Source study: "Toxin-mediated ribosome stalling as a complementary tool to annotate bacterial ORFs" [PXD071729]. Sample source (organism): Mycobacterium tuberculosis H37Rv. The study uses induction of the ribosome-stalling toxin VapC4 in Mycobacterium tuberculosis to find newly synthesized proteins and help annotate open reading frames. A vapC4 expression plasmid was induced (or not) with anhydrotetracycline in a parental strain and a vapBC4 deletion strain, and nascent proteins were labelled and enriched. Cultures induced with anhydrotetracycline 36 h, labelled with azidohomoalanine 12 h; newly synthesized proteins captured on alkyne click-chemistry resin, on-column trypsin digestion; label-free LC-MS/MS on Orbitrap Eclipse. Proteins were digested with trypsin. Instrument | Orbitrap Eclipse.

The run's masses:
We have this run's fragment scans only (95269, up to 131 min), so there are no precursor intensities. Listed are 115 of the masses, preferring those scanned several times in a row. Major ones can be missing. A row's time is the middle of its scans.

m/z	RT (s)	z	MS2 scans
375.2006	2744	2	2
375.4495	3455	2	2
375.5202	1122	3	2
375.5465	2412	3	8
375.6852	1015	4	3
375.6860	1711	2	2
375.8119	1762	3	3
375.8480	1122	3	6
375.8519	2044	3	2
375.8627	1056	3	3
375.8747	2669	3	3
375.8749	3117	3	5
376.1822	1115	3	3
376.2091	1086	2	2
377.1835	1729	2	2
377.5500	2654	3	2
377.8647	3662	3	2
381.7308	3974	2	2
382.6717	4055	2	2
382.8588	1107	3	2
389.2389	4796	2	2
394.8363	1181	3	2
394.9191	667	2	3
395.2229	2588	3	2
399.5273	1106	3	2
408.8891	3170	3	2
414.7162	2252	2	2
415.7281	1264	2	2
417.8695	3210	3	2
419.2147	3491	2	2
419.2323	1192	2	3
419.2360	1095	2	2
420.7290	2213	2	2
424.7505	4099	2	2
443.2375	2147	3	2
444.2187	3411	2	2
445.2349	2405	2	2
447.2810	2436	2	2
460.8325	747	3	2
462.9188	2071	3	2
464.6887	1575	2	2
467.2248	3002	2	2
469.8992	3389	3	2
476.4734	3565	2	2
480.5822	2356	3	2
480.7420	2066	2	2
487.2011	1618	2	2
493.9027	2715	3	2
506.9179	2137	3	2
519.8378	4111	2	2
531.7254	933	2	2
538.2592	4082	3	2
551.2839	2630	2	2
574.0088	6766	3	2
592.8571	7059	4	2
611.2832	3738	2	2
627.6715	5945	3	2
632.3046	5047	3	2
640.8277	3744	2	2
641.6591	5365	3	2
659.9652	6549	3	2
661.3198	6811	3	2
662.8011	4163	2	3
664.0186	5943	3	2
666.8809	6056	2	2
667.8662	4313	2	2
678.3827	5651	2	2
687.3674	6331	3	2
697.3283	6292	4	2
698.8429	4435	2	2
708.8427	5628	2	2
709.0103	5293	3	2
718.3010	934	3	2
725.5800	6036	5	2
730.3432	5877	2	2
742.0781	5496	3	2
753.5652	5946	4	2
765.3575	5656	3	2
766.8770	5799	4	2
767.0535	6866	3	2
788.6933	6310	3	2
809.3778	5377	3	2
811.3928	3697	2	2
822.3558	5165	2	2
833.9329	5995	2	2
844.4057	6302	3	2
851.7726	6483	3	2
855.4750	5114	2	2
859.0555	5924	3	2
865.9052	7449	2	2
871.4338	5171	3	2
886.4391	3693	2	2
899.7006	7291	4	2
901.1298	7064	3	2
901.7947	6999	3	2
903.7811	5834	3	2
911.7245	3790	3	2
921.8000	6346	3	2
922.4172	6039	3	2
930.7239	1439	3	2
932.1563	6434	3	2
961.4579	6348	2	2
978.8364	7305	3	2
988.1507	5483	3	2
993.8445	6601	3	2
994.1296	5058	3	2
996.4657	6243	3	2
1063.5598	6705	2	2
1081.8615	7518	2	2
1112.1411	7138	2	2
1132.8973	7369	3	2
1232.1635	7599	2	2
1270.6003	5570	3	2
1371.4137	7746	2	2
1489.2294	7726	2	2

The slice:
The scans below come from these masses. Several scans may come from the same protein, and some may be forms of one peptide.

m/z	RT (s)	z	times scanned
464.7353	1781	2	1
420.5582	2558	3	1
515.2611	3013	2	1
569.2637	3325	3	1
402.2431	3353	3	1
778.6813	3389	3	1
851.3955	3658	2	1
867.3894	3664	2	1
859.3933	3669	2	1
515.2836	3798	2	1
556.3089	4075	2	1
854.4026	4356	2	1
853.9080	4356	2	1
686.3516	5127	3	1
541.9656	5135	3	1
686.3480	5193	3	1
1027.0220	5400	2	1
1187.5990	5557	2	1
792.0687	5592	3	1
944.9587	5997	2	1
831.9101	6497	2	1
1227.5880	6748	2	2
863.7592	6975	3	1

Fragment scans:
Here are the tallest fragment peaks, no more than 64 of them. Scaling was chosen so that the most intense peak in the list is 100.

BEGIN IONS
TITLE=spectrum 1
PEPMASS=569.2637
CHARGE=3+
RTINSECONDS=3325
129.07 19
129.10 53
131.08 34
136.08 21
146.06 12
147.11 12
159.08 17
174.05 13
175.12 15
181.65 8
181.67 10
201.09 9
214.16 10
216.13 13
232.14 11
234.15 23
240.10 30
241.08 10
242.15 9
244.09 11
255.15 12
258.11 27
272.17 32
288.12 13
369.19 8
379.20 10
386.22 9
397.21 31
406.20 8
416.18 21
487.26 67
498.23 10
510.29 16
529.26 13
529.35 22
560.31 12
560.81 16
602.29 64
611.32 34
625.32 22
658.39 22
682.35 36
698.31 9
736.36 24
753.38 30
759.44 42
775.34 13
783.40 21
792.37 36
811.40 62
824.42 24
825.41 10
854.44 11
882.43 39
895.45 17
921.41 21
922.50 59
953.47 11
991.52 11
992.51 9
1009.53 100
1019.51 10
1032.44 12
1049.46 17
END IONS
Identified fragments: {"y4": 487.26, "y5": 602.29, "y6": 792.37, "a2": 131.08, "y2": 272.17, "y7": 921.41, "b4": 416.18, "b2": 159.08, "y8": 1049.46, "y1": 175.12, "b5": 529.26, "y6-NH3": 775.34, "b3": 288.12, "y2-NH3": 255.15, "y8-NH3": 1032.44, "y3": 386.22, "y3-NH3": 369.19}
First choice: SAEQIQQEW[Trp->Kynurenin]DTNPR
Confidence: 0.90
Source protein: Isocitrate lyase (icl, P9WKK7)

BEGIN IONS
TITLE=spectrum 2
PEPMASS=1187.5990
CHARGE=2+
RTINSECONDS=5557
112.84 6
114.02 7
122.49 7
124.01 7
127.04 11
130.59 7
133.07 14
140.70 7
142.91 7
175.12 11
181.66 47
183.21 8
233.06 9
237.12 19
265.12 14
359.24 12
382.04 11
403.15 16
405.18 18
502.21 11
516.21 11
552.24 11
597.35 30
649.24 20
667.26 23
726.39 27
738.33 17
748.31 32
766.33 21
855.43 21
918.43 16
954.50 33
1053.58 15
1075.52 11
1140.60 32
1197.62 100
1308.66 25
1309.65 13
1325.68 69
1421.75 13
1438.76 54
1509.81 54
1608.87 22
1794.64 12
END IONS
Identified fragments: {"y11": 1197.62, "y12": 1325.68, "y13": 1438.76, "y14": 1509.81, "y8": 954.50, "b7-H2O": 748.31, "y10": 1140.60, "y5": 597.35, "y6": 726.39, "y12-NH3": 1308.66, "b6": 667.26, "y15": 1608.87, "b7": 766.33, "y7": 855.43, "b6-H2O": 649.24, "a2": 237.12, "b4-H2O": 405.18, "a7": 738.33, "internal SAED": 403.15, "b9-H2O": 918.43, "y9": 1053.58, "b2": 265.12, "y13-NH3": 1421.75, "y3": 359.24, "y1": 175.12}
First choice: TYSAEDVVALQGSVVEEHTLAR
Confidence: 0.99
Source protein: Isocitrate lyase (icl, P9WKK7)

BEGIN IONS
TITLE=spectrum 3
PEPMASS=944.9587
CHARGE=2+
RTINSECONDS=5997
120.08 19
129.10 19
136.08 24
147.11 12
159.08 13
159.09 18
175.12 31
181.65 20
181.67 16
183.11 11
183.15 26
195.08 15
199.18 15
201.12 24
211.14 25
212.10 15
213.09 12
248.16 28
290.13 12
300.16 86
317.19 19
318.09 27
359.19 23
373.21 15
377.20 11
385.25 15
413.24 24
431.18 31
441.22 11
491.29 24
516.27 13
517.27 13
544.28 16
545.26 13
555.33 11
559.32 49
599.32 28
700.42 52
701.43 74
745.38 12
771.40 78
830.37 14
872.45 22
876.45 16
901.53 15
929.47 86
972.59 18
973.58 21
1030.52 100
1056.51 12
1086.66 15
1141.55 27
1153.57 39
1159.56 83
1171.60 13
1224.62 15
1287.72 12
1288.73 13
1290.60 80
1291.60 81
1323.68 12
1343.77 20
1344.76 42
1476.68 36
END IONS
Identified fragments: {"y10": 1030.52, "b3": 300.16, "y9": 929.47, "y11": 1159.56, "y12 13C": 1291.60, "y12": 1290.60, "y7": 771.40, "y5": 559.32, "y13": 1476.68, "y1": 175.12, "b5": 599.32, "y11-H2O": 1141.55, "b4": 413.24, "y8": 872.45, "y3": 317.19, "immonium W": 159.09, "a4": 385.25, "a2": 159.08, "internal PD": 213.09}
First choice: ADLIWMETGTPDLEAAR
Confidence: 0.99
Source protein: Isocitrate lyase (icl, P9WKK7)

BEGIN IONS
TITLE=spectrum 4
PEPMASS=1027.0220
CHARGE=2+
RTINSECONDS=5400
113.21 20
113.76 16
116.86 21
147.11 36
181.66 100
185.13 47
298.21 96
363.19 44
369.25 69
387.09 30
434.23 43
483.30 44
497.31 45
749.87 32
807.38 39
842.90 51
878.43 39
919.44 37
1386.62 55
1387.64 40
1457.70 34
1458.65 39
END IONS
Identified fragments: {"b3": 298.21, "b4": 369.25, "y12": 1386.62, "y16++": 842.90, "b2": 185.13, "b6": 497.31, "y3": 363.19, "y4": 434.23, "y17++": 878.43, "y15++": 807.38, "y8": 919.44, "y1": 147.11}
First choice: ALIAAGVAGSHWEDQLASEK
Confidence: 0.99
Source protein: Isocitrate lyase (icl, P9WKK7)

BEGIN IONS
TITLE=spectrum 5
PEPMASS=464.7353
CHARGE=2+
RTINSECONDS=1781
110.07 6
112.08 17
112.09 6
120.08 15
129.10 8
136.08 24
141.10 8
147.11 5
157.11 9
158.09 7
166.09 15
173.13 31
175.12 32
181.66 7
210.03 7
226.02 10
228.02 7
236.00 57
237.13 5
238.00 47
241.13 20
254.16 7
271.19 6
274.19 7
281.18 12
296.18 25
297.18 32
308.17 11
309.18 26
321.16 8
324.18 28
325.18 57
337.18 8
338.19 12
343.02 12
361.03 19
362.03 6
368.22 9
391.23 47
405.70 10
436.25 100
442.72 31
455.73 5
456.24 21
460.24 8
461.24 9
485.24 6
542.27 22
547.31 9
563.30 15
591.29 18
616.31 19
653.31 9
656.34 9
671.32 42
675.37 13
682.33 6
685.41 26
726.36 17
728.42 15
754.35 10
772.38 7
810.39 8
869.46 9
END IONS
Identified fragments: {"y5": 671.32, "y1": 175.12, "immonium Y": 136.08, "y4": 542.27, "b2-NH3": 241.13, "b5": 591.29, "a6": 726.36, "a5": 563.30, "immonium F": 120.08, "y2": 338.19, "b6": 754.35, "y6-NH3++": 405.70, "y1-H2O": 157.11, "y5-H2O": 653.31, "y6-NH3": 810.39, "y2-NH3": 321.16, "y1-NH3": 158.09, "y3": 485.24, "immonium R-NH3": 112.09, "p-H2O++": 455.73}
First choice: TREGFYR
Confidence: 0.99
Source protein: Isocitrate lyase (icl, P9WKK7)

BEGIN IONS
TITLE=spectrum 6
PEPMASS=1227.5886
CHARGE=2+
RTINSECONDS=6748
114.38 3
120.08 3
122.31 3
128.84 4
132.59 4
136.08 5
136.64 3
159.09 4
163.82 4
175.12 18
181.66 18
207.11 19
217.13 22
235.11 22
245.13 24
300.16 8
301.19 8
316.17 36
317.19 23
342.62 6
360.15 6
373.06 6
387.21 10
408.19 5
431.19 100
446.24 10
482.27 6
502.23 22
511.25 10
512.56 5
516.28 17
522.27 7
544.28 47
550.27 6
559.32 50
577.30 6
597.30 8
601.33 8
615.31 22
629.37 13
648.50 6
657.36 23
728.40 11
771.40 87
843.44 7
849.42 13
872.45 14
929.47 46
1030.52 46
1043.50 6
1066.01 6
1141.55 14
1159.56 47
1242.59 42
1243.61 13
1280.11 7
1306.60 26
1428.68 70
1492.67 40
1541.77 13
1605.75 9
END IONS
Relative to scan 3, the neutral mass is about 565.26 Da heavier. Shared peaks include scan 3's y1, y3, y5, y7, y8, y9, y10 and y11.
Identified fragments: {"internal PFAD": 431.19, "y7": 771.40, "y13-CH4SO": 1428.68, "y5": 559.32, "internal PFADL": 544.28, "y11": 1159.56, "y10": 1030.52, "y9": 929.47, "y12-CH4SO": 1242.59, "y13": 1492.67, "internal APF": 316.17, "y12": 1306.60, "internal PF": 245.13, "y3": 317.19, "internal PFADLI": 657.36, "internal PF-CO": 217.13, "b2": 235.11, "a2": 207.11, "y1": 175.12, "y11-H2O": 1141.55, "y8": 872.45, "y14-CH4SO": 1541.77, "b8": 849.42, "internal APFA": 387.21, "y4": 446.24, "y14": 1605.75, "internal ADL": 300.16, "a5": 522.27, "y19-H2O++": 1066.01, "b5": 550.27, "immonium Y": 136.08, "immonium W": 159.09, "immonium F": 120.08}
First choice: AYAPFADLIWM[Oxidation]ETGTPDLEAAR
Confidence: 0.99
Source protein: Isocitrate lyase (icl, P9WKK7)

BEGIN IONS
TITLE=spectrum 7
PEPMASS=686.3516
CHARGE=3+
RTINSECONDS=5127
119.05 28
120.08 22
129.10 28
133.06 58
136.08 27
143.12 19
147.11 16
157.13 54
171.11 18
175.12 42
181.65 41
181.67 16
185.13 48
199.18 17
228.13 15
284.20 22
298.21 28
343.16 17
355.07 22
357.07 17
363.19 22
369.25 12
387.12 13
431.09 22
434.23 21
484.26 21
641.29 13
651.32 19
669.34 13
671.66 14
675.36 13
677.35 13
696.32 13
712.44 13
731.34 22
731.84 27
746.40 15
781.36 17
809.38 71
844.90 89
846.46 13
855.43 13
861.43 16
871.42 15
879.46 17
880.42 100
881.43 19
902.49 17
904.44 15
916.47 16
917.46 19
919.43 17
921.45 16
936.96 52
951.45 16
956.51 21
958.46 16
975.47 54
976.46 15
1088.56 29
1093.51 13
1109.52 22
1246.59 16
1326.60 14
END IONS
Relative to scan 4, this peptide measures about 4.00 Da heavier. The peaks in common include scan 4's b2, b3, b4, y1, y3, y4 and y8. Moved by the same mass, divided by the ion's charge: that scan's y15++ to 809.38, y16++ to 844.90, y17++ to 880.42.
Identified fragments: {"y17++": 880.42, "y16++": 844.90, "y15++": 809.38, "a2": 157.13, "y18++": 936.96, "b2": 185.13, "b3": 298.21, "y1-H2O": 129.10, "y13++ 13C": 731.84, "y3": 363.19, "y9": 1109.52, "y13++": 731.34, "y4": 434.23, "y8": 919.43, "y1": 147.11, "y10": 1246.59, "internal AGV": 228.13, "y17-H2O++": 871.42, "y6": 675.36, "b4": 369.25}
First choice: ALIAAGVAGSHW[Trp->Kynurenin]EDQLASEK
Confidence: 0.90
Source protein: Isocitrate lyase (icl, P9WKK7)

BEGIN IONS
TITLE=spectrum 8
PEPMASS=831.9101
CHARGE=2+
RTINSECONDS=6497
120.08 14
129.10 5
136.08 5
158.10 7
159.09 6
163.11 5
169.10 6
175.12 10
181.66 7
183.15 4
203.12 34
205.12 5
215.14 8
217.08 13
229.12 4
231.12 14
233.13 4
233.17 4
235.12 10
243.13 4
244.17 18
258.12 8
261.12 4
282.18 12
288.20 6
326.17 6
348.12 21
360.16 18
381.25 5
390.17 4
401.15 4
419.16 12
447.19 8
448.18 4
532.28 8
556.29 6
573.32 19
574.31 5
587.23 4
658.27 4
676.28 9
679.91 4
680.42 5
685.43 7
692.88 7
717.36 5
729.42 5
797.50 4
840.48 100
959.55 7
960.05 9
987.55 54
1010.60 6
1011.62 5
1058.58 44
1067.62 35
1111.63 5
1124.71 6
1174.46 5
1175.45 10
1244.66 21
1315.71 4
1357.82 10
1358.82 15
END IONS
Identified fragments: {"y8": 840.48, "y9": 987.55, "y10": 1058.58, "internal MV-CO": 203.12, "b3": 348.12, "y11": 1244.66, "y5": 573.32, "immonium F": 120.08, "internal MV": 231.12, "b2": 217.08, "b4": 419.16, "y1": 175.12, "b6": 676.28, "internal AW": 258.12, "y5-NH3": 556.29, "internal PA": 169.10, "immonium W": 159.09, "b4-H2O": 401.15, "b6-H2O": 658.27, "b5-H2O": 587.23}
First choice: SEMAWAFPAVPMVAR
Confidence: 0.99
Source protein: GCN5-related N-acetyltransferase (Rv0730, I6XW38)

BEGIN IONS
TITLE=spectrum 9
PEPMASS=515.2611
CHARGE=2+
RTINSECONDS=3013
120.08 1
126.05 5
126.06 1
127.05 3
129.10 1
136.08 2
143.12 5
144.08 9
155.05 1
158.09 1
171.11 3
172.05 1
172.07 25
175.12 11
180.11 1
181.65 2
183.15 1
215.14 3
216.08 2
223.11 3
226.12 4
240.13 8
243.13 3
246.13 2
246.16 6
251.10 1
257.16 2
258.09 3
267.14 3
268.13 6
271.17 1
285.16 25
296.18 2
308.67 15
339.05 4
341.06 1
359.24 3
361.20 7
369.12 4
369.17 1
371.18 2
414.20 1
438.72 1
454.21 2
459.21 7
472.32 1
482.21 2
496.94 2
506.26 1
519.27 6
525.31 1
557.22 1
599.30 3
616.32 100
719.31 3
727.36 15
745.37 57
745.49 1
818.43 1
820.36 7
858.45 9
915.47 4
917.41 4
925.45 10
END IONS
Identified fragments: {"y5": 616.32, "y6": 745.37, "b3": 285.16, "b2": 172.07, "y6-H2O": 727.36, "y5++": 308.67, "y1": 175.12, "y7": 858.45, "a2": 144.08, "y2": 246.16, "y4": 519.27, "b3-NH3": 268.13, "internal GI-CO": 143.12, "y8": 915.47, "y5-NH3": 599.30, "internal PC[Carbamidomethyl]": 258.09, "b3-H2O": 267.14, "internal IE": 243.13, "y3": 359.24, "internal GI": 171.11, "internal IE-CO": 215.14, "internal PC[Carbamidomethyl]I": 371.18, "a3": 257.16, "b4": 414.20, "b2-NH3": 155.05, "y1-NH3": 158.09}
First choice: NGIEPC[Carbamidomethyl]IAR
Confidence: 0.99
Source protein: Isocitrate lyase (icl, P9WKK7)

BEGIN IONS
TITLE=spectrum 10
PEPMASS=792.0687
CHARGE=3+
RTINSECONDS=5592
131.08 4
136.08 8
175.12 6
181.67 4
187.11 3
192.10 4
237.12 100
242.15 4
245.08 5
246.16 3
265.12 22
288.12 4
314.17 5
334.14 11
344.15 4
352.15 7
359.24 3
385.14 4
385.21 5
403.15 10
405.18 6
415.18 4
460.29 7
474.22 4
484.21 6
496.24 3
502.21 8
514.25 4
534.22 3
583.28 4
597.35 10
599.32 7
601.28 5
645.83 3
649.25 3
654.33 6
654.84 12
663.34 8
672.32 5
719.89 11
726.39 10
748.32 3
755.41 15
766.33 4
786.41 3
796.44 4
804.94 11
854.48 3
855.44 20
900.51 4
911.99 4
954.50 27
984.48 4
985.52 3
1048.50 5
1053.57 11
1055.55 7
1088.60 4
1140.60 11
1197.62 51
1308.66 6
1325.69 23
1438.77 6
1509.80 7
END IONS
Same neutral mass as scan 2, in a different charge state. Recurring here: that scan's y7, y8, y9, y10, y11, y12, y13 and y14.
Identified fragments: {"a2": 237.12, "y11": 1197.62, "y8": 954.50, "y12": 1325.69, "b2": 265.12, "y7": 855.44, "y14++": 755.41, "y12-NH3++": 654.84, "y15++": 804.94, "y10": 1140.60, "y13++": 719.89, "b3-H2O": 334.14, "y9": 1053.57, "y5": 597.35, "internal SAED": 403.15, "y6": 726.39, "immonium Y": 136.08, "y12++": 663.34, "b3": 352.15, "y11++": 599.32, "y4": 460.29, "y20++": 1055.55, "y14": 1509.80, "y12-H2O++": 654.33, "y13": 1438.77, "y1": 175.12, "y12-NH3": 1308.66, "b4-H2O": 405.18, "internal DVV": 314.17, "internal DVVA": 385.21, "internal ED": 245.08, "internal EDV": 344.15, "internal SAE": 288.12, "y17++": 911.99, "internal AEDV": 415.18, "y15-NH3++": 796.44, "internal LQ": 242.15, "b7": 766.33, "y3": 359.24, "y16++": 854.48, "y2": 246.16, "b7-H2O": 748.32, "internal SV": 187.11, "b5-H2O": 534.22, "b6-H2O": 649.25}
First choice: TYSAEDVVALQGSVVEEHTLAR
Confidence: 0.99
Source protein: Isocitrate lyase (icl, P9WKK7)

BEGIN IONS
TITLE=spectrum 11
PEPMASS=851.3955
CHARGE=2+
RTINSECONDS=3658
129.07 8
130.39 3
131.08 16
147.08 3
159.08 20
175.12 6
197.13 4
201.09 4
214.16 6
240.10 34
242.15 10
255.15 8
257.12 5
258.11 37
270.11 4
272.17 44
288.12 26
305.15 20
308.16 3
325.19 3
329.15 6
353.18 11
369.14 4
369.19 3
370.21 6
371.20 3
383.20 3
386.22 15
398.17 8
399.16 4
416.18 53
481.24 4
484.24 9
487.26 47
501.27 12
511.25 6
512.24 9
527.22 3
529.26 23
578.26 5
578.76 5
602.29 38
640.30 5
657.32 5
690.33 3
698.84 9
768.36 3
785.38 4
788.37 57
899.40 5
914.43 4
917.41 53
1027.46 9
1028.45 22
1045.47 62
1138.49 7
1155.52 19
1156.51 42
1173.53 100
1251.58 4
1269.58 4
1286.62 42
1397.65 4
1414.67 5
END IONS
Against scan 1, the neutral mass is about 3.99 Da lighter. Recurring here: that scan's b3, b4, b5, y1, y2, y3, y4 and y5. Shifted by that mass: that scan's y6 to 788.37, y7 to 917.41, y8 to 1045.47.
Identified fragments: {"y9": 1173.53, "y8": 1045.47, "y6": 788.37, "b4": 416.18, "y7": 917.41, "y4": 487.26, "y2": 272.17, "y10": 1286.62, "y9-NH3": 1156.51, "y5": 602.29, "internal EQ": 258.11, "internal EQ-H2O": 240.10, "b3": 288.12, "b5": 529.26, "y8-NH3": 1028.45, "b2": 159.08, "y9-H2O": 1155.52, "a2": 131.08, "y3": 386.22, "a5": 501.27, "internal EQI-H2O": 353.18, "internal QI": 242.15, "y11-H2O++": 698.84, "b5-NH3": 512.24, "y8-H2O": 1027.46, "b4-H2O": 398.17, "y2-NH3": 255.15, "y1": 175.12, "b5-H2O": 511.25, "internal QI-CO": 214.16, "internal QIQ": 370.21, "internal AEQ": 329.15, "y9-H2O++ 13C": 578.76, "b6": 657.32, "y7-H2O": 899.40, "y11": 1414.67, "internal QQ": 257.12, "y9-H2O++": 578.26, "b6-NH3": 640.30, "b4-NH3": 399.16, "b7": 785.38, "b3-H2O": 270.11, "b8": 914.43, "y10-NH3": 1269.58, "internal AE": 201.09, "y11-NH3": 1397.65, "y3-NH3": 369.19, "internal EQI": 371.20}
First choice: SAEQIQQEWDTNPR
Confidence: 0.99
Source protein: Isocitrate lyase (icl, P9WKK7)

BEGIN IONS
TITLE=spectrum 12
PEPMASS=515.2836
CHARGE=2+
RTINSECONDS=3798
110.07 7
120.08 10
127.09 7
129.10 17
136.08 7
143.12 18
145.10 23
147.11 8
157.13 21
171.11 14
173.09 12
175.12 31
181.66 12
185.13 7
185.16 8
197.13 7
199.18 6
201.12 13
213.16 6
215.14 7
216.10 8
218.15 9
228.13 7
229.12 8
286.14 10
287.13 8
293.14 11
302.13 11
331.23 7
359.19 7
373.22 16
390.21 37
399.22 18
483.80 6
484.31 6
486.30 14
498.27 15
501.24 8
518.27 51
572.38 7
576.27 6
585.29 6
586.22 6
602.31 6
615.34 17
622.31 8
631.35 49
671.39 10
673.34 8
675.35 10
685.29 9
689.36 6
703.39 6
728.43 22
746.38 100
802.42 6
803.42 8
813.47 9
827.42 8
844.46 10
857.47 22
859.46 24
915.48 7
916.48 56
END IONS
Identified fragments: {"y1": 175.12, "a2": 145.10, "y6": 728.43, "y7": 857.47, "y5": 615.34, "y3": 373.22, "y4": 486.30, "b2": 173.09, "b3": 302.13}
First choice: TAELELPTR
Confidence: 0.95
Source protein: Hydrogenobyrinate a,c-diamide synthase (cobB, P9WP97)
Looks chimeric with: LGIDLQGGTR (2+), giving b2 171.11, y4 390.21, b4 399.22, y5 518.27, y6 631.35, y7 746.38, y8 859.46, y9 916.48

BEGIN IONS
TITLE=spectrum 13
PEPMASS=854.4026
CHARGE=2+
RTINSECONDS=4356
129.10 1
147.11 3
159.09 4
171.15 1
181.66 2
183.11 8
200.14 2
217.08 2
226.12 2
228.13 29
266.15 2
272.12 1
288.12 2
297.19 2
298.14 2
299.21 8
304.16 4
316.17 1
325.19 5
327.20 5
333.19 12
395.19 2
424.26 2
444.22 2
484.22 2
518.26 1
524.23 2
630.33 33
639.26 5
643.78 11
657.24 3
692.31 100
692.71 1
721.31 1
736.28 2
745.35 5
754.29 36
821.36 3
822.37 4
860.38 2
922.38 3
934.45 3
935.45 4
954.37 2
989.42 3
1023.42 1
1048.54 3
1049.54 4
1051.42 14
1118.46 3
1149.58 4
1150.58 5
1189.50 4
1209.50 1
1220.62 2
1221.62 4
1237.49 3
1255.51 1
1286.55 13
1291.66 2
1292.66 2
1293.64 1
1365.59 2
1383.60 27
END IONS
Identified fragments: none made
First choice: none found

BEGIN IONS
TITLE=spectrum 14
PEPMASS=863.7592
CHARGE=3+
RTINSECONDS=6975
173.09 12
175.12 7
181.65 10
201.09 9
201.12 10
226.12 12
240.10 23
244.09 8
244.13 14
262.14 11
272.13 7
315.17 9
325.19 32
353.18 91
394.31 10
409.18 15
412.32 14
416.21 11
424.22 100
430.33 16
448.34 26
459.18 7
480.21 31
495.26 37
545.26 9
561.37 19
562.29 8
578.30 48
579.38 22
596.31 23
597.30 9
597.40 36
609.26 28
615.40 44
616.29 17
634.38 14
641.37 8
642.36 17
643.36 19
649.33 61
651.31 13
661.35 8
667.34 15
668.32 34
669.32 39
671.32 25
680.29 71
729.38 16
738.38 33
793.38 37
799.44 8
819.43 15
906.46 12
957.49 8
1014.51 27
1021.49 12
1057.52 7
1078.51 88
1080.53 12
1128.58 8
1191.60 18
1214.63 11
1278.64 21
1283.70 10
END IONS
Identified fragments: none made
First choice: unassigned

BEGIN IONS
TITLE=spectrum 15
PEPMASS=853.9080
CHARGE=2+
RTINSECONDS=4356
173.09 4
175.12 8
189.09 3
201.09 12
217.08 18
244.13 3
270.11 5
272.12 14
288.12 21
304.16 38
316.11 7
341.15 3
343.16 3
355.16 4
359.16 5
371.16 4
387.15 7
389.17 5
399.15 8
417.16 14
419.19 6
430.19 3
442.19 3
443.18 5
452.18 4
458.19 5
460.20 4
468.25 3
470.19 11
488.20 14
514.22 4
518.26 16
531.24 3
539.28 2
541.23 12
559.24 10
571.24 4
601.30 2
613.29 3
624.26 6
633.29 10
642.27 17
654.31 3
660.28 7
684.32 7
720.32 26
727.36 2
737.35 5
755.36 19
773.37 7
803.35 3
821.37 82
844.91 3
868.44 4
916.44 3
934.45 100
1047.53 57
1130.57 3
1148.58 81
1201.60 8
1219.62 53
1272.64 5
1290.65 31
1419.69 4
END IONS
Identified fragments: {"y8": 934.45, "y7": 821.37, "y10": 1148.58, "y9": 1047.53, "y11": 1219.62, "y2": 304.16, "y12": 1290.65, "y6": 720.32, "b3": 288.12, "b8-H2O": 755.36, "b2": 217.08, "b7-H2O": 642.27, "y4": 518.26, "b5": 488.20, "b4": 417.16, "internal AEA": 272.12, "b6-H2O": 541.23, "internal AE": 201.09, "b5-H2O": 470.19, "b6": 559.24, "y5": 633.29, "y1": 175.12, "b4-H2O": 399.15, "y11-H2O": 1201.60, "internal DAEA": 387.15, "b7": 660.28, "b8": 773.37, "internal DAE": 316.11, "y3": 419.19, "y14-NH3++": 737.35, "y12-H2O": 1272.64, "b3-H2O": 270.11, "a4": 389.17, "a5": 460.20, "y13": 1419.69, "internal AT": 173.09, "b9-H2O": 868.44, "y10-H2O": 1130.57, "internal AEAA": 343.16, "a2": 189.09, "y8-H2O": 916.44, "a6": 531.24, "p-H2O++": 844.91, "internal AAT": 244.13, "y7-H2O": 803.35}
First choice: TDAEAATLITSDVDER
Confidence: 0.99
Source protein: Isocitrate lyase (icl, P9WKK7)

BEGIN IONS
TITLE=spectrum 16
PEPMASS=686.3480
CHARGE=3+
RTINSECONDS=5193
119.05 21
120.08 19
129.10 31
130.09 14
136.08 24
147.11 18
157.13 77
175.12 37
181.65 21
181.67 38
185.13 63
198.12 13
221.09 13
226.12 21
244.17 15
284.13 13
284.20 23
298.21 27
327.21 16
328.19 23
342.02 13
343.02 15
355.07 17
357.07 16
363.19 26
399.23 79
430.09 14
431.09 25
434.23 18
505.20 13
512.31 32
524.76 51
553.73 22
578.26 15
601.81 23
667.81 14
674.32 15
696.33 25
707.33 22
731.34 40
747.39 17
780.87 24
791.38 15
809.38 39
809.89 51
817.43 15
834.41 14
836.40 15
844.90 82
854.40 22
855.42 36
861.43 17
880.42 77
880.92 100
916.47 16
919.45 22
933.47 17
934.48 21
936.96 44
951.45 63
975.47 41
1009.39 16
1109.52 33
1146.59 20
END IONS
The same precursor as scan 7. Recurring here: that scan's y4, y8, y9, y13++, y15++, y16++, y17++ and y18++.
Identified fragments: {"y17++ 13C": 880.92, "y16++": 844.90, "y17++": 880.42, "a2": 157.13, "b2": 185.13, "y15++ 13C": 809.89, "y18++": 936.96, "y13++": 731.34, "y15++": 809.38, "y9": 1109.52, "y1-H2O": 129.10, "b3": 298.21, "y3": 363.19, "y14++": 780.87, "y8": 919.45, "y4": 434.23, "y1": 147.11, "y16-NH3++": 836.40, "y1-NH3": 130.09}
First choice: ALIAAGVAGSHW[Trp->Kynurenin]EDQLASEK
Confidence: 0.85
Source protein: Isocitrate lyase (icl, P9WKK7)

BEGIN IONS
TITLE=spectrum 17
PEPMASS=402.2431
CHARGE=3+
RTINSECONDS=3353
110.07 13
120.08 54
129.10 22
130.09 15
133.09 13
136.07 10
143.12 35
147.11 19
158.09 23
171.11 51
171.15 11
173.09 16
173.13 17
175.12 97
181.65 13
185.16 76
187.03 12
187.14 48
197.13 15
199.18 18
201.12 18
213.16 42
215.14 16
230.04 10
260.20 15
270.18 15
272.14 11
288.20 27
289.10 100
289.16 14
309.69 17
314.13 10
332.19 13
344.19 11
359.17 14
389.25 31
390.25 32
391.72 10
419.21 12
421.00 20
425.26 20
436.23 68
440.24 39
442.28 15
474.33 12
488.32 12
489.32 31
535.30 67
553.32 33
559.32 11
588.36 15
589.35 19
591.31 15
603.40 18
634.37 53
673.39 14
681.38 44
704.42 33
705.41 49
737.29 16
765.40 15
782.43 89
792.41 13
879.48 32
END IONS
Identified fragments: {"y1": 175.12, "y6": 782.43, "a2": 185.16, "y5": 681.38, "b2": 213.16, "y7++": 440.24, "y4": 553.32, "y7": 879.48, "y2": 288.20, "y1-NH3": 158.09, "y3": 425.26, "y6-NH3": 765.40, "immonium H": 110.07, "y6++": 391.72}
First choice: VLIPTQQHIR
Confidence: 0.99
Source protein: Isocitrate lyase (icl, P9WKK7)
Looks chimeric with: VAVVFGGR (2+), giving b2 171.11, b3 270.18, y3 289.16, y4 436.23, y5 535.30, y6 634.37, y7 705.41

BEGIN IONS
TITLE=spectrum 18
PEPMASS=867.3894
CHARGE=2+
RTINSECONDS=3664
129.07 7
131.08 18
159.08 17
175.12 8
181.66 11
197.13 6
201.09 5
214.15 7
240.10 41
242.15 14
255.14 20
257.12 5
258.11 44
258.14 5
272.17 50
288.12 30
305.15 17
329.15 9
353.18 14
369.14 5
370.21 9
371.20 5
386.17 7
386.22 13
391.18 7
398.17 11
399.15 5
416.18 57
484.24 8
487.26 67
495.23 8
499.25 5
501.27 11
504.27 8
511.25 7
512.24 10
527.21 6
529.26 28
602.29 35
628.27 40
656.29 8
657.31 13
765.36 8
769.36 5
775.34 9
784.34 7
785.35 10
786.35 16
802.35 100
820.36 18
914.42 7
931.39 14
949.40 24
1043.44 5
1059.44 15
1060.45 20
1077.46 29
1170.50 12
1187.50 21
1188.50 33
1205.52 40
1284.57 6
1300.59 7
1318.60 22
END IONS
Compared with scan 11, this peptide measures about 31.99 Da heavier. Recurring here: that scan's b4, b5, b8, y1, y2, y3, y4 and y5. Shifted by that mass: scan 11's y6 to 820.36, y7 to 949.40, y8 to 1077.46, y9 to 1205.52, y10 to 1318.60.
Identified fragments: {"y6-H2O": 802.35, "y4": 487.26, "b4": 416.18, "y2": 272.17, "internal EQ": 258.11, "internal EQ-H2O": 240.10, "y9": 1205.52, "y5": 602.29, "y9-NH3": 1188.50, "b3": 288.12, "y8": 1077.46, "b5": 529.26, "y7": 949.40, "y10": 1318.60, "y9-H2O": 1187.50, "y2-NH3": 255.14, "a2": 131.08, "y6": 820.36, "b2": 159.08, "y8-H2O": 1059.44, "y7-H2O": 931.39, "internal QI": 242.15, "y3": 386.22, "a5": 501.27, "b4-H2O": 398.17, "b5-NH3": 512.24, "internal QIQ": 370.21, "internal AEQ": 329.15, "y1": 175.12, "y10-H2O": 1300.59, "internal QI-CO": 214.15, "b5-H2O": 511.25, "internal QQE": 386.17, "b8": 914.42, "internal EQIQ": 499.25, "b4-NH3": 399.15, "internal QQ": 257.12, "internal AE": 201.09}
First choice: SAEQIQQEW[Dioxidation]DTNPR
Confidence: 0.90
Source protein: Isocitrate lyase (icl, P9WKK7)

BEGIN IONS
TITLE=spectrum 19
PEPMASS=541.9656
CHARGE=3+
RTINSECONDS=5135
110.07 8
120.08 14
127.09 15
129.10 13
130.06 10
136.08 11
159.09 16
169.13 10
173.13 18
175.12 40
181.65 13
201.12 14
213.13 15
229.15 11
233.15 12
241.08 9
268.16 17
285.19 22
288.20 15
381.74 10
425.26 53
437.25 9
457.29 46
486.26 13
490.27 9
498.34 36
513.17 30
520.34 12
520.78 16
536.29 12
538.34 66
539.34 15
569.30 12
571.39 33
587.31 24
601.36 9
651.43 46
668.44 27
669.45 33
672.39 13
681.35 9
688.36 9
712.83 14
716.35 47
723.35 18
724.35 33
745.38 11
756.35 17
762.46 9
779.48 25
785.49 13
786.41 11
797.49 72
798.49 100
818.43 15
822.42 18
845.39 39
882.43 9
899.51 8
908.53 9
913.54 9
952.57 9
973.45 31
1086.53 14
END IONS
Identified fragments: {"y4": 538.34, "y3": 425.26, "b6": 716.35, "y5": 651.43, "y1": 175.12, "b7": 845.39, "b8": 973.45, "y6": 779.48, "b5": 587.31, "y2": 288.20, "y3++": 213.13, "b9": 1086.53, "b4": 486.26, "b5-H2O": 569.30, "p-NH3+++": 536.29, "y7": 908.53, "y6-NH3": 762.46, "a6": 688.36, "immonium H": 110.07}
First choice: TRDLTEEQLIHLR
Confidence: 0.99
Source protein: Small ribosomal subunit protein uS13 (rpsM, P9WH61)

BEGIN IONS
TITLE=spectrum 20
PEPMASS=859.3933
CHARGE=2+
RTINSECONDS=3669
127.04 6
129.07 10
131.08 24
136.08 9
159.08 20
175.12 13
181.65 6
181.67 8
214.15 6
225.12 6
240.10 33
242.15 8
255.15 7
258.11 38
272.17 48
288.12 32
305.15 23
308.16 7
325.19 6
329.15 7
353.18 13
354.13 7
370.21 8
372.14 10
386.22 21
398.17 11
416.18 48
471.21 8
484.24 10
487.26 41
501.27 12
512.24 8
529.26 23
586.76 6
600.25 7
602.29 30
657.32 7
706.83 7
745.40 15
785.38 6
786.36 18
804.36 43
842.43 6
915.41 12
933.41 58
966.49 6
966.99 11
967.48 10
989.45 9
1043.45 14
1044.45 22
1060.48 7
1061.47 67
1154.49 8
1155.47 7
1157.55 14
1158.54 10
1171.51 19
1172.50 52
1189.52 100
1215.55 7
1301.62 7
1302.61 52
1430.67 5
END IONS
Compared with scan 11, this peptide measures about 16.00 Da heavier. Recurring here: that scan's b5, b6, b7, y1, y2, y3, y4 and y5. Moved by the same mass: that scan's y6 to 804.36, y7 to 933.41, y8 to 1061.47, y9 to 1189.52, y10 to 1302.61.
Identified fragments: {"y9": 1189.52, "y8": 1061.47, "y7": 933.41, "y9-NH3": 1172.50, "y10": 1302.61, "y2": 272.17, "b4": 416.18, "y6": 804.36, "y4": 487.26, "internal EQ": 258.11, "internal EQ-H2O": 240.10, "b3": 288.12, "y5": 602.29, "a2": 131.08, "b5": 529.26, "y8-NH3": 1044.45, "y3": 386.22, "b2": 159.08, "y9-H2O": 1171.51, "y6-H2O": 786.36, "y8-H2O": 1043.45, "y1": 175.12, "a5": 501.27, "b4-H2O": 398.17, "internal QI": 242.15, "internal QIQ": 370.21, "y2-NH3": 255.15, "y11-H2O++": 706.83, "internal AEQ": 329.15, "b6": 657.32, "internal QI-CO": 214.15, "y9-NH3++": 586.76, "b7": 785.38, "y11": 1430.67}
First choice: SAEQIQQEW[Oxidation]DTNPR
Confidence: 0.90
Source protein: Isocitrate lyase (icl, P9WKK7)

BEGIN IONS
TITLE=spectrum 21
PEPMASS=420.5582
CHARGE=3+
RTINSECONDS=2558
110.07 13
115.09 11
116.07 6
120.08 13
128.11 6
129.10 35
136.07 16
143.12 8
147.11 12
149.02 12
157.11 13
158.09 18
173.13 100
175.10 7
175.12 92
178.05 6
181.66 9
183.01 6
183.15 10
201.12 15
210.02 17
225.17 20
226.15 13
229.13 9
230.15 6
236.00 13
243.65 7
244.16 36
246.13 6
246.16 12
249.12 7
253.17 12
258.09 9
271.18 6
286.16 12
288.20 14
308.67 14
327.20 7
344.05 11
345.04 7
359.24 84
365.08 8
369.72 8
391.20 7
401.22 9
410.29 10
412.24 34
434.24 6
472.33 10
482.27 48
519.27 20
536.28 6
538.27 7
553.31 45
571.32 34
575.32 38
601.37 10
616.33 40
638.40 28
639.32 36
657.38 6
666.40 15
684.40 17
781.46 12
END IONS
Identified fragments: {"y1": 175.12, "y3": 359.24, "y5": 616.33, "y4": 519.27, "y1-NH3": 158.09, "y5++": 308.67, "y1-H2O": 157.11, "y2": 246.16, "y2-NH3": 229.13, "b4": 401.22, "b2": 230.15}
First choice: TKNGIEPC[Carbamidomethyl]IAR as its M+1 isotope
Confidence: 0.99
Source protein: Isocitrate lyase (icl, P9WKK7)

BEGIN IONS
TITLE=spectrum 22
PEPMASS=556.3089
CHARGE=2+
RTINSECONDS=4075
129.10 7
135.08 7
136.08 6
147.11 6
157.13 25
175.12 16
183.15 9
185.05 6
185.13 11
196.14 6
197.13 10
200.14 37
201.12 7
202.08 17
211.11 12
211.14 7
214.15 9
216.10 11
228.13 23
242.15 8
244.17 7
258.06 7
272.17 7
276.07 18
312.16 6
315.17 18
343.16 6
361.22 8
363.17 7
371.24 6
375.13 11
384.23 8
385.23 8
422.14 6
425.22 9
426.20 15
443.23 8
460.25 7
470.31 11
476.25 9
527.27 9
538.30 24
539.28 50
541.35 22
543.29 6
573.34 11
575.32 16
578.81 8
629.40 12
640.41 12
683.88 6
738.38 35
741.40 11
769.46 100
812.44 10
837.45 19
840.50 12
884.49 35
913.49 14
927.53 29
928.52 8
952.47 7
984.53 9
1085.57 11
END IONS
Identified fragments: {"y7": 769.46, "b5": 539.28, "a2": 200.14, "y8": 884.49, "b2": 228.13, "a3": 315.17, "y1": 175.12, "b2-NH3": 211.11, "y5": 573.34, "y4-NH3": 443.23, "y7++": 385.23, "y4": 460.25, "internal DPV": 312.16, "b3": 343.16}
First choice: NLDPVLVGER
Confidence: 0.99
Source protein: Hydrogenobyrinate a,c-diamide synthase (cobB, P9WP97)
Looks chimeric with: ALSAEVAVVPR (2+), giving b2 185.13, y2 272.17, y3 371.24, y4 470.31, y5 541.35, y6 640.41, y8 840.50, y9 927.53

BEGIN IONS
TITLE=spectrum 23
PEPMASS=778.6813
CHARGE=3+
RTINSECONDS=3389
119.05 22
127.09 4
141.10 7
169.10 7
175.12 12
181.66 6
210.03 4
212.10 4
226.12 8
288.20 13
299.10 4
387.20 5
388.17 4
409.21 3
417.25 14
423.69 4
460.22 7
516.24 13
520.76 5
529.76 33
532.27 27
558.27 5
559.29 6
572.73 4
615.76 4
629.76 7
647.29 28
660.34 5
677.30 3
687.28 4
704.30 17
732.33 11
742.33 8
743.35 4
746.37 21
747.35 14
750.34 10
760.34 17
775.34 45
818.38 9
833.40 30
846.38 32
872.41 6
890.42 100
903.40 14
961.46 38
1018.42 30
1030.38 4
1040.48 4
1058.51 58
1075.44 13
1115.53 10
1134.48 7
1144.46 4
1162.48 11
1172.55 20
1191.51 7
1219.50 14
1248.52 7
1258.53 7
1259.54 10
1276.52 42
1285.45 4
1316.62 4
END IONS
Identified fragments: {"y8": 890.42, "y10": 1058.51, "b7": 775.34, "b14": 1276.52, "y9": 961.46, "y10++": 529.76, "b8": 846.38, "b10": 1018.42, "y7": 833.40, "y4": 532.27, "y6": 746.37, "y12": 1172.55, "b6": 704.30, "y3": 417.25, "b9": 903.40, "b13": 1219.50, "y2": 288.20, "b11": 1075.44, "b4": 516.24, "y1": 175.12, "b12": 1162.48, "y11": 1115.53, "a8": 818.38, "internal GPA": 226.12, "a14": 1248.52, "b14-H2O++": 629.76, "internal PA": 169.10, "a13": 1191.51, "a12": 1134.48, "internal PA-CO": 141.10, "y8-H2O": 872.41, "y11++": 558.27, "b3": 387.20, "y10-H2O++": 520.76, "b15++": 687.28, "b8++": 423.69, "y14": 1316.62, "b7++": 388.17, "internal GGP": 212.10, "b12-H2O": 1144.46}
First choice: RTEEMGAAGDGSGGPAGSVDDEIR
Confidence: 0.99
Source protein: GCN5-related N-acetyltransferase (Rv0730, I6XW38)

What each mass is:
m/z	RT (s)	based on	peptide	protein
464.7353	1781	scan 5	TREGFYR	icl
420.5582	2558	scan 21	TKNGIEPC[Carbamidomethyl]IAR as its M+1 isotope	icl
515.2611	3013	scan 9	NGIEPC[Carbamidomethyl]IAR	icl
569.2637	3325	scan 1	SAEQIQQEW[Trp->Kynurenin]DTNPR	icl
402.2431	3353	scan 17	VLIPTQQHIR	icl
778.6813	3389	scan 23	RTEEMGAAGDGSGGPAGSVDDEIR	GCN5-related N-acetyltransferase (I6XW38)
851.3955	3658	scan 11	SAEQIQQEWDTNPR	icl
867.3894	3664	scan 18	SAEQIQQEW[Dioxidation]DTNPR	icl
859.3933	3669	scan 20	SAEQIQQEW[Oxidation]DTNPR	icl
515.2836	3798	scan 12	TAELELPTR	cobB
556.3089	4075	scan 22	NLDPVLVGER	cobB
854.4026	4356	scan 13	unknown	-
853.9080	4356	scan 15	TDAEAATLITSDVDER	icl
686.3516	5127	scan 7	ALIAAGVAGSHW[Trp->Kynurenin]EDQLASEK	icl
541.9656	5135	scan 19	TRDLTEEQLIHLR	rpsM
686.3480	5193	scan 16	ALIAAGVAGSHW[Trp->Kynurenin]EDQLASEK	icl
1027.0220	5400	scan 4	ALIAAGVAGSHWEDQLASEK	icl
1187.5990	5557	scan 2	TYSAEDVVALQGSVVEEHTLAR	icl
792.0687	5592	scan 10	TYSAEDVVALQGSVVEEHTLAR	icl
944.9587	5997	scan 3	ADLIWMETGTPDLEAAR	icl
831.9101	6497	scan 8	SEMAWAFPAVPMVAR	GCN5-related N-acetyltransferase (I6XW38)
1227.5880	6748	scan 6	AYAPFADLIWM[Oxidation]ETGTPDLEAAR	icl
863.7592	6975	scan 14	unknown	-

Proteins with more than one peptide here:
- Scans 1, 2, 3, 4, 5, 6, 7, 9, 10, 11, 15, 16, 17, 18, 20 and 21: 10 peptides of Isocitrate lyase (icl, P9WKK7). These scans cover residues 9-22, 29-50, 170-189, 198-207, 229-244, 254-271 and 274-295 of its 428 residues.
- Scans 8 and 23: 2 peptides of GCN5-related N-acetyltransferase (Rv0730, I6XW38). These scans cover residues 131-154 and 214-228 of its 242 residues.
- Scans 12 and 22: 2 peptides of Hydrogenobyrinate a,c-diamide synthase (cobB, P9WP97). These scans cover residues 60-69 and 185-193 of its 457 residues.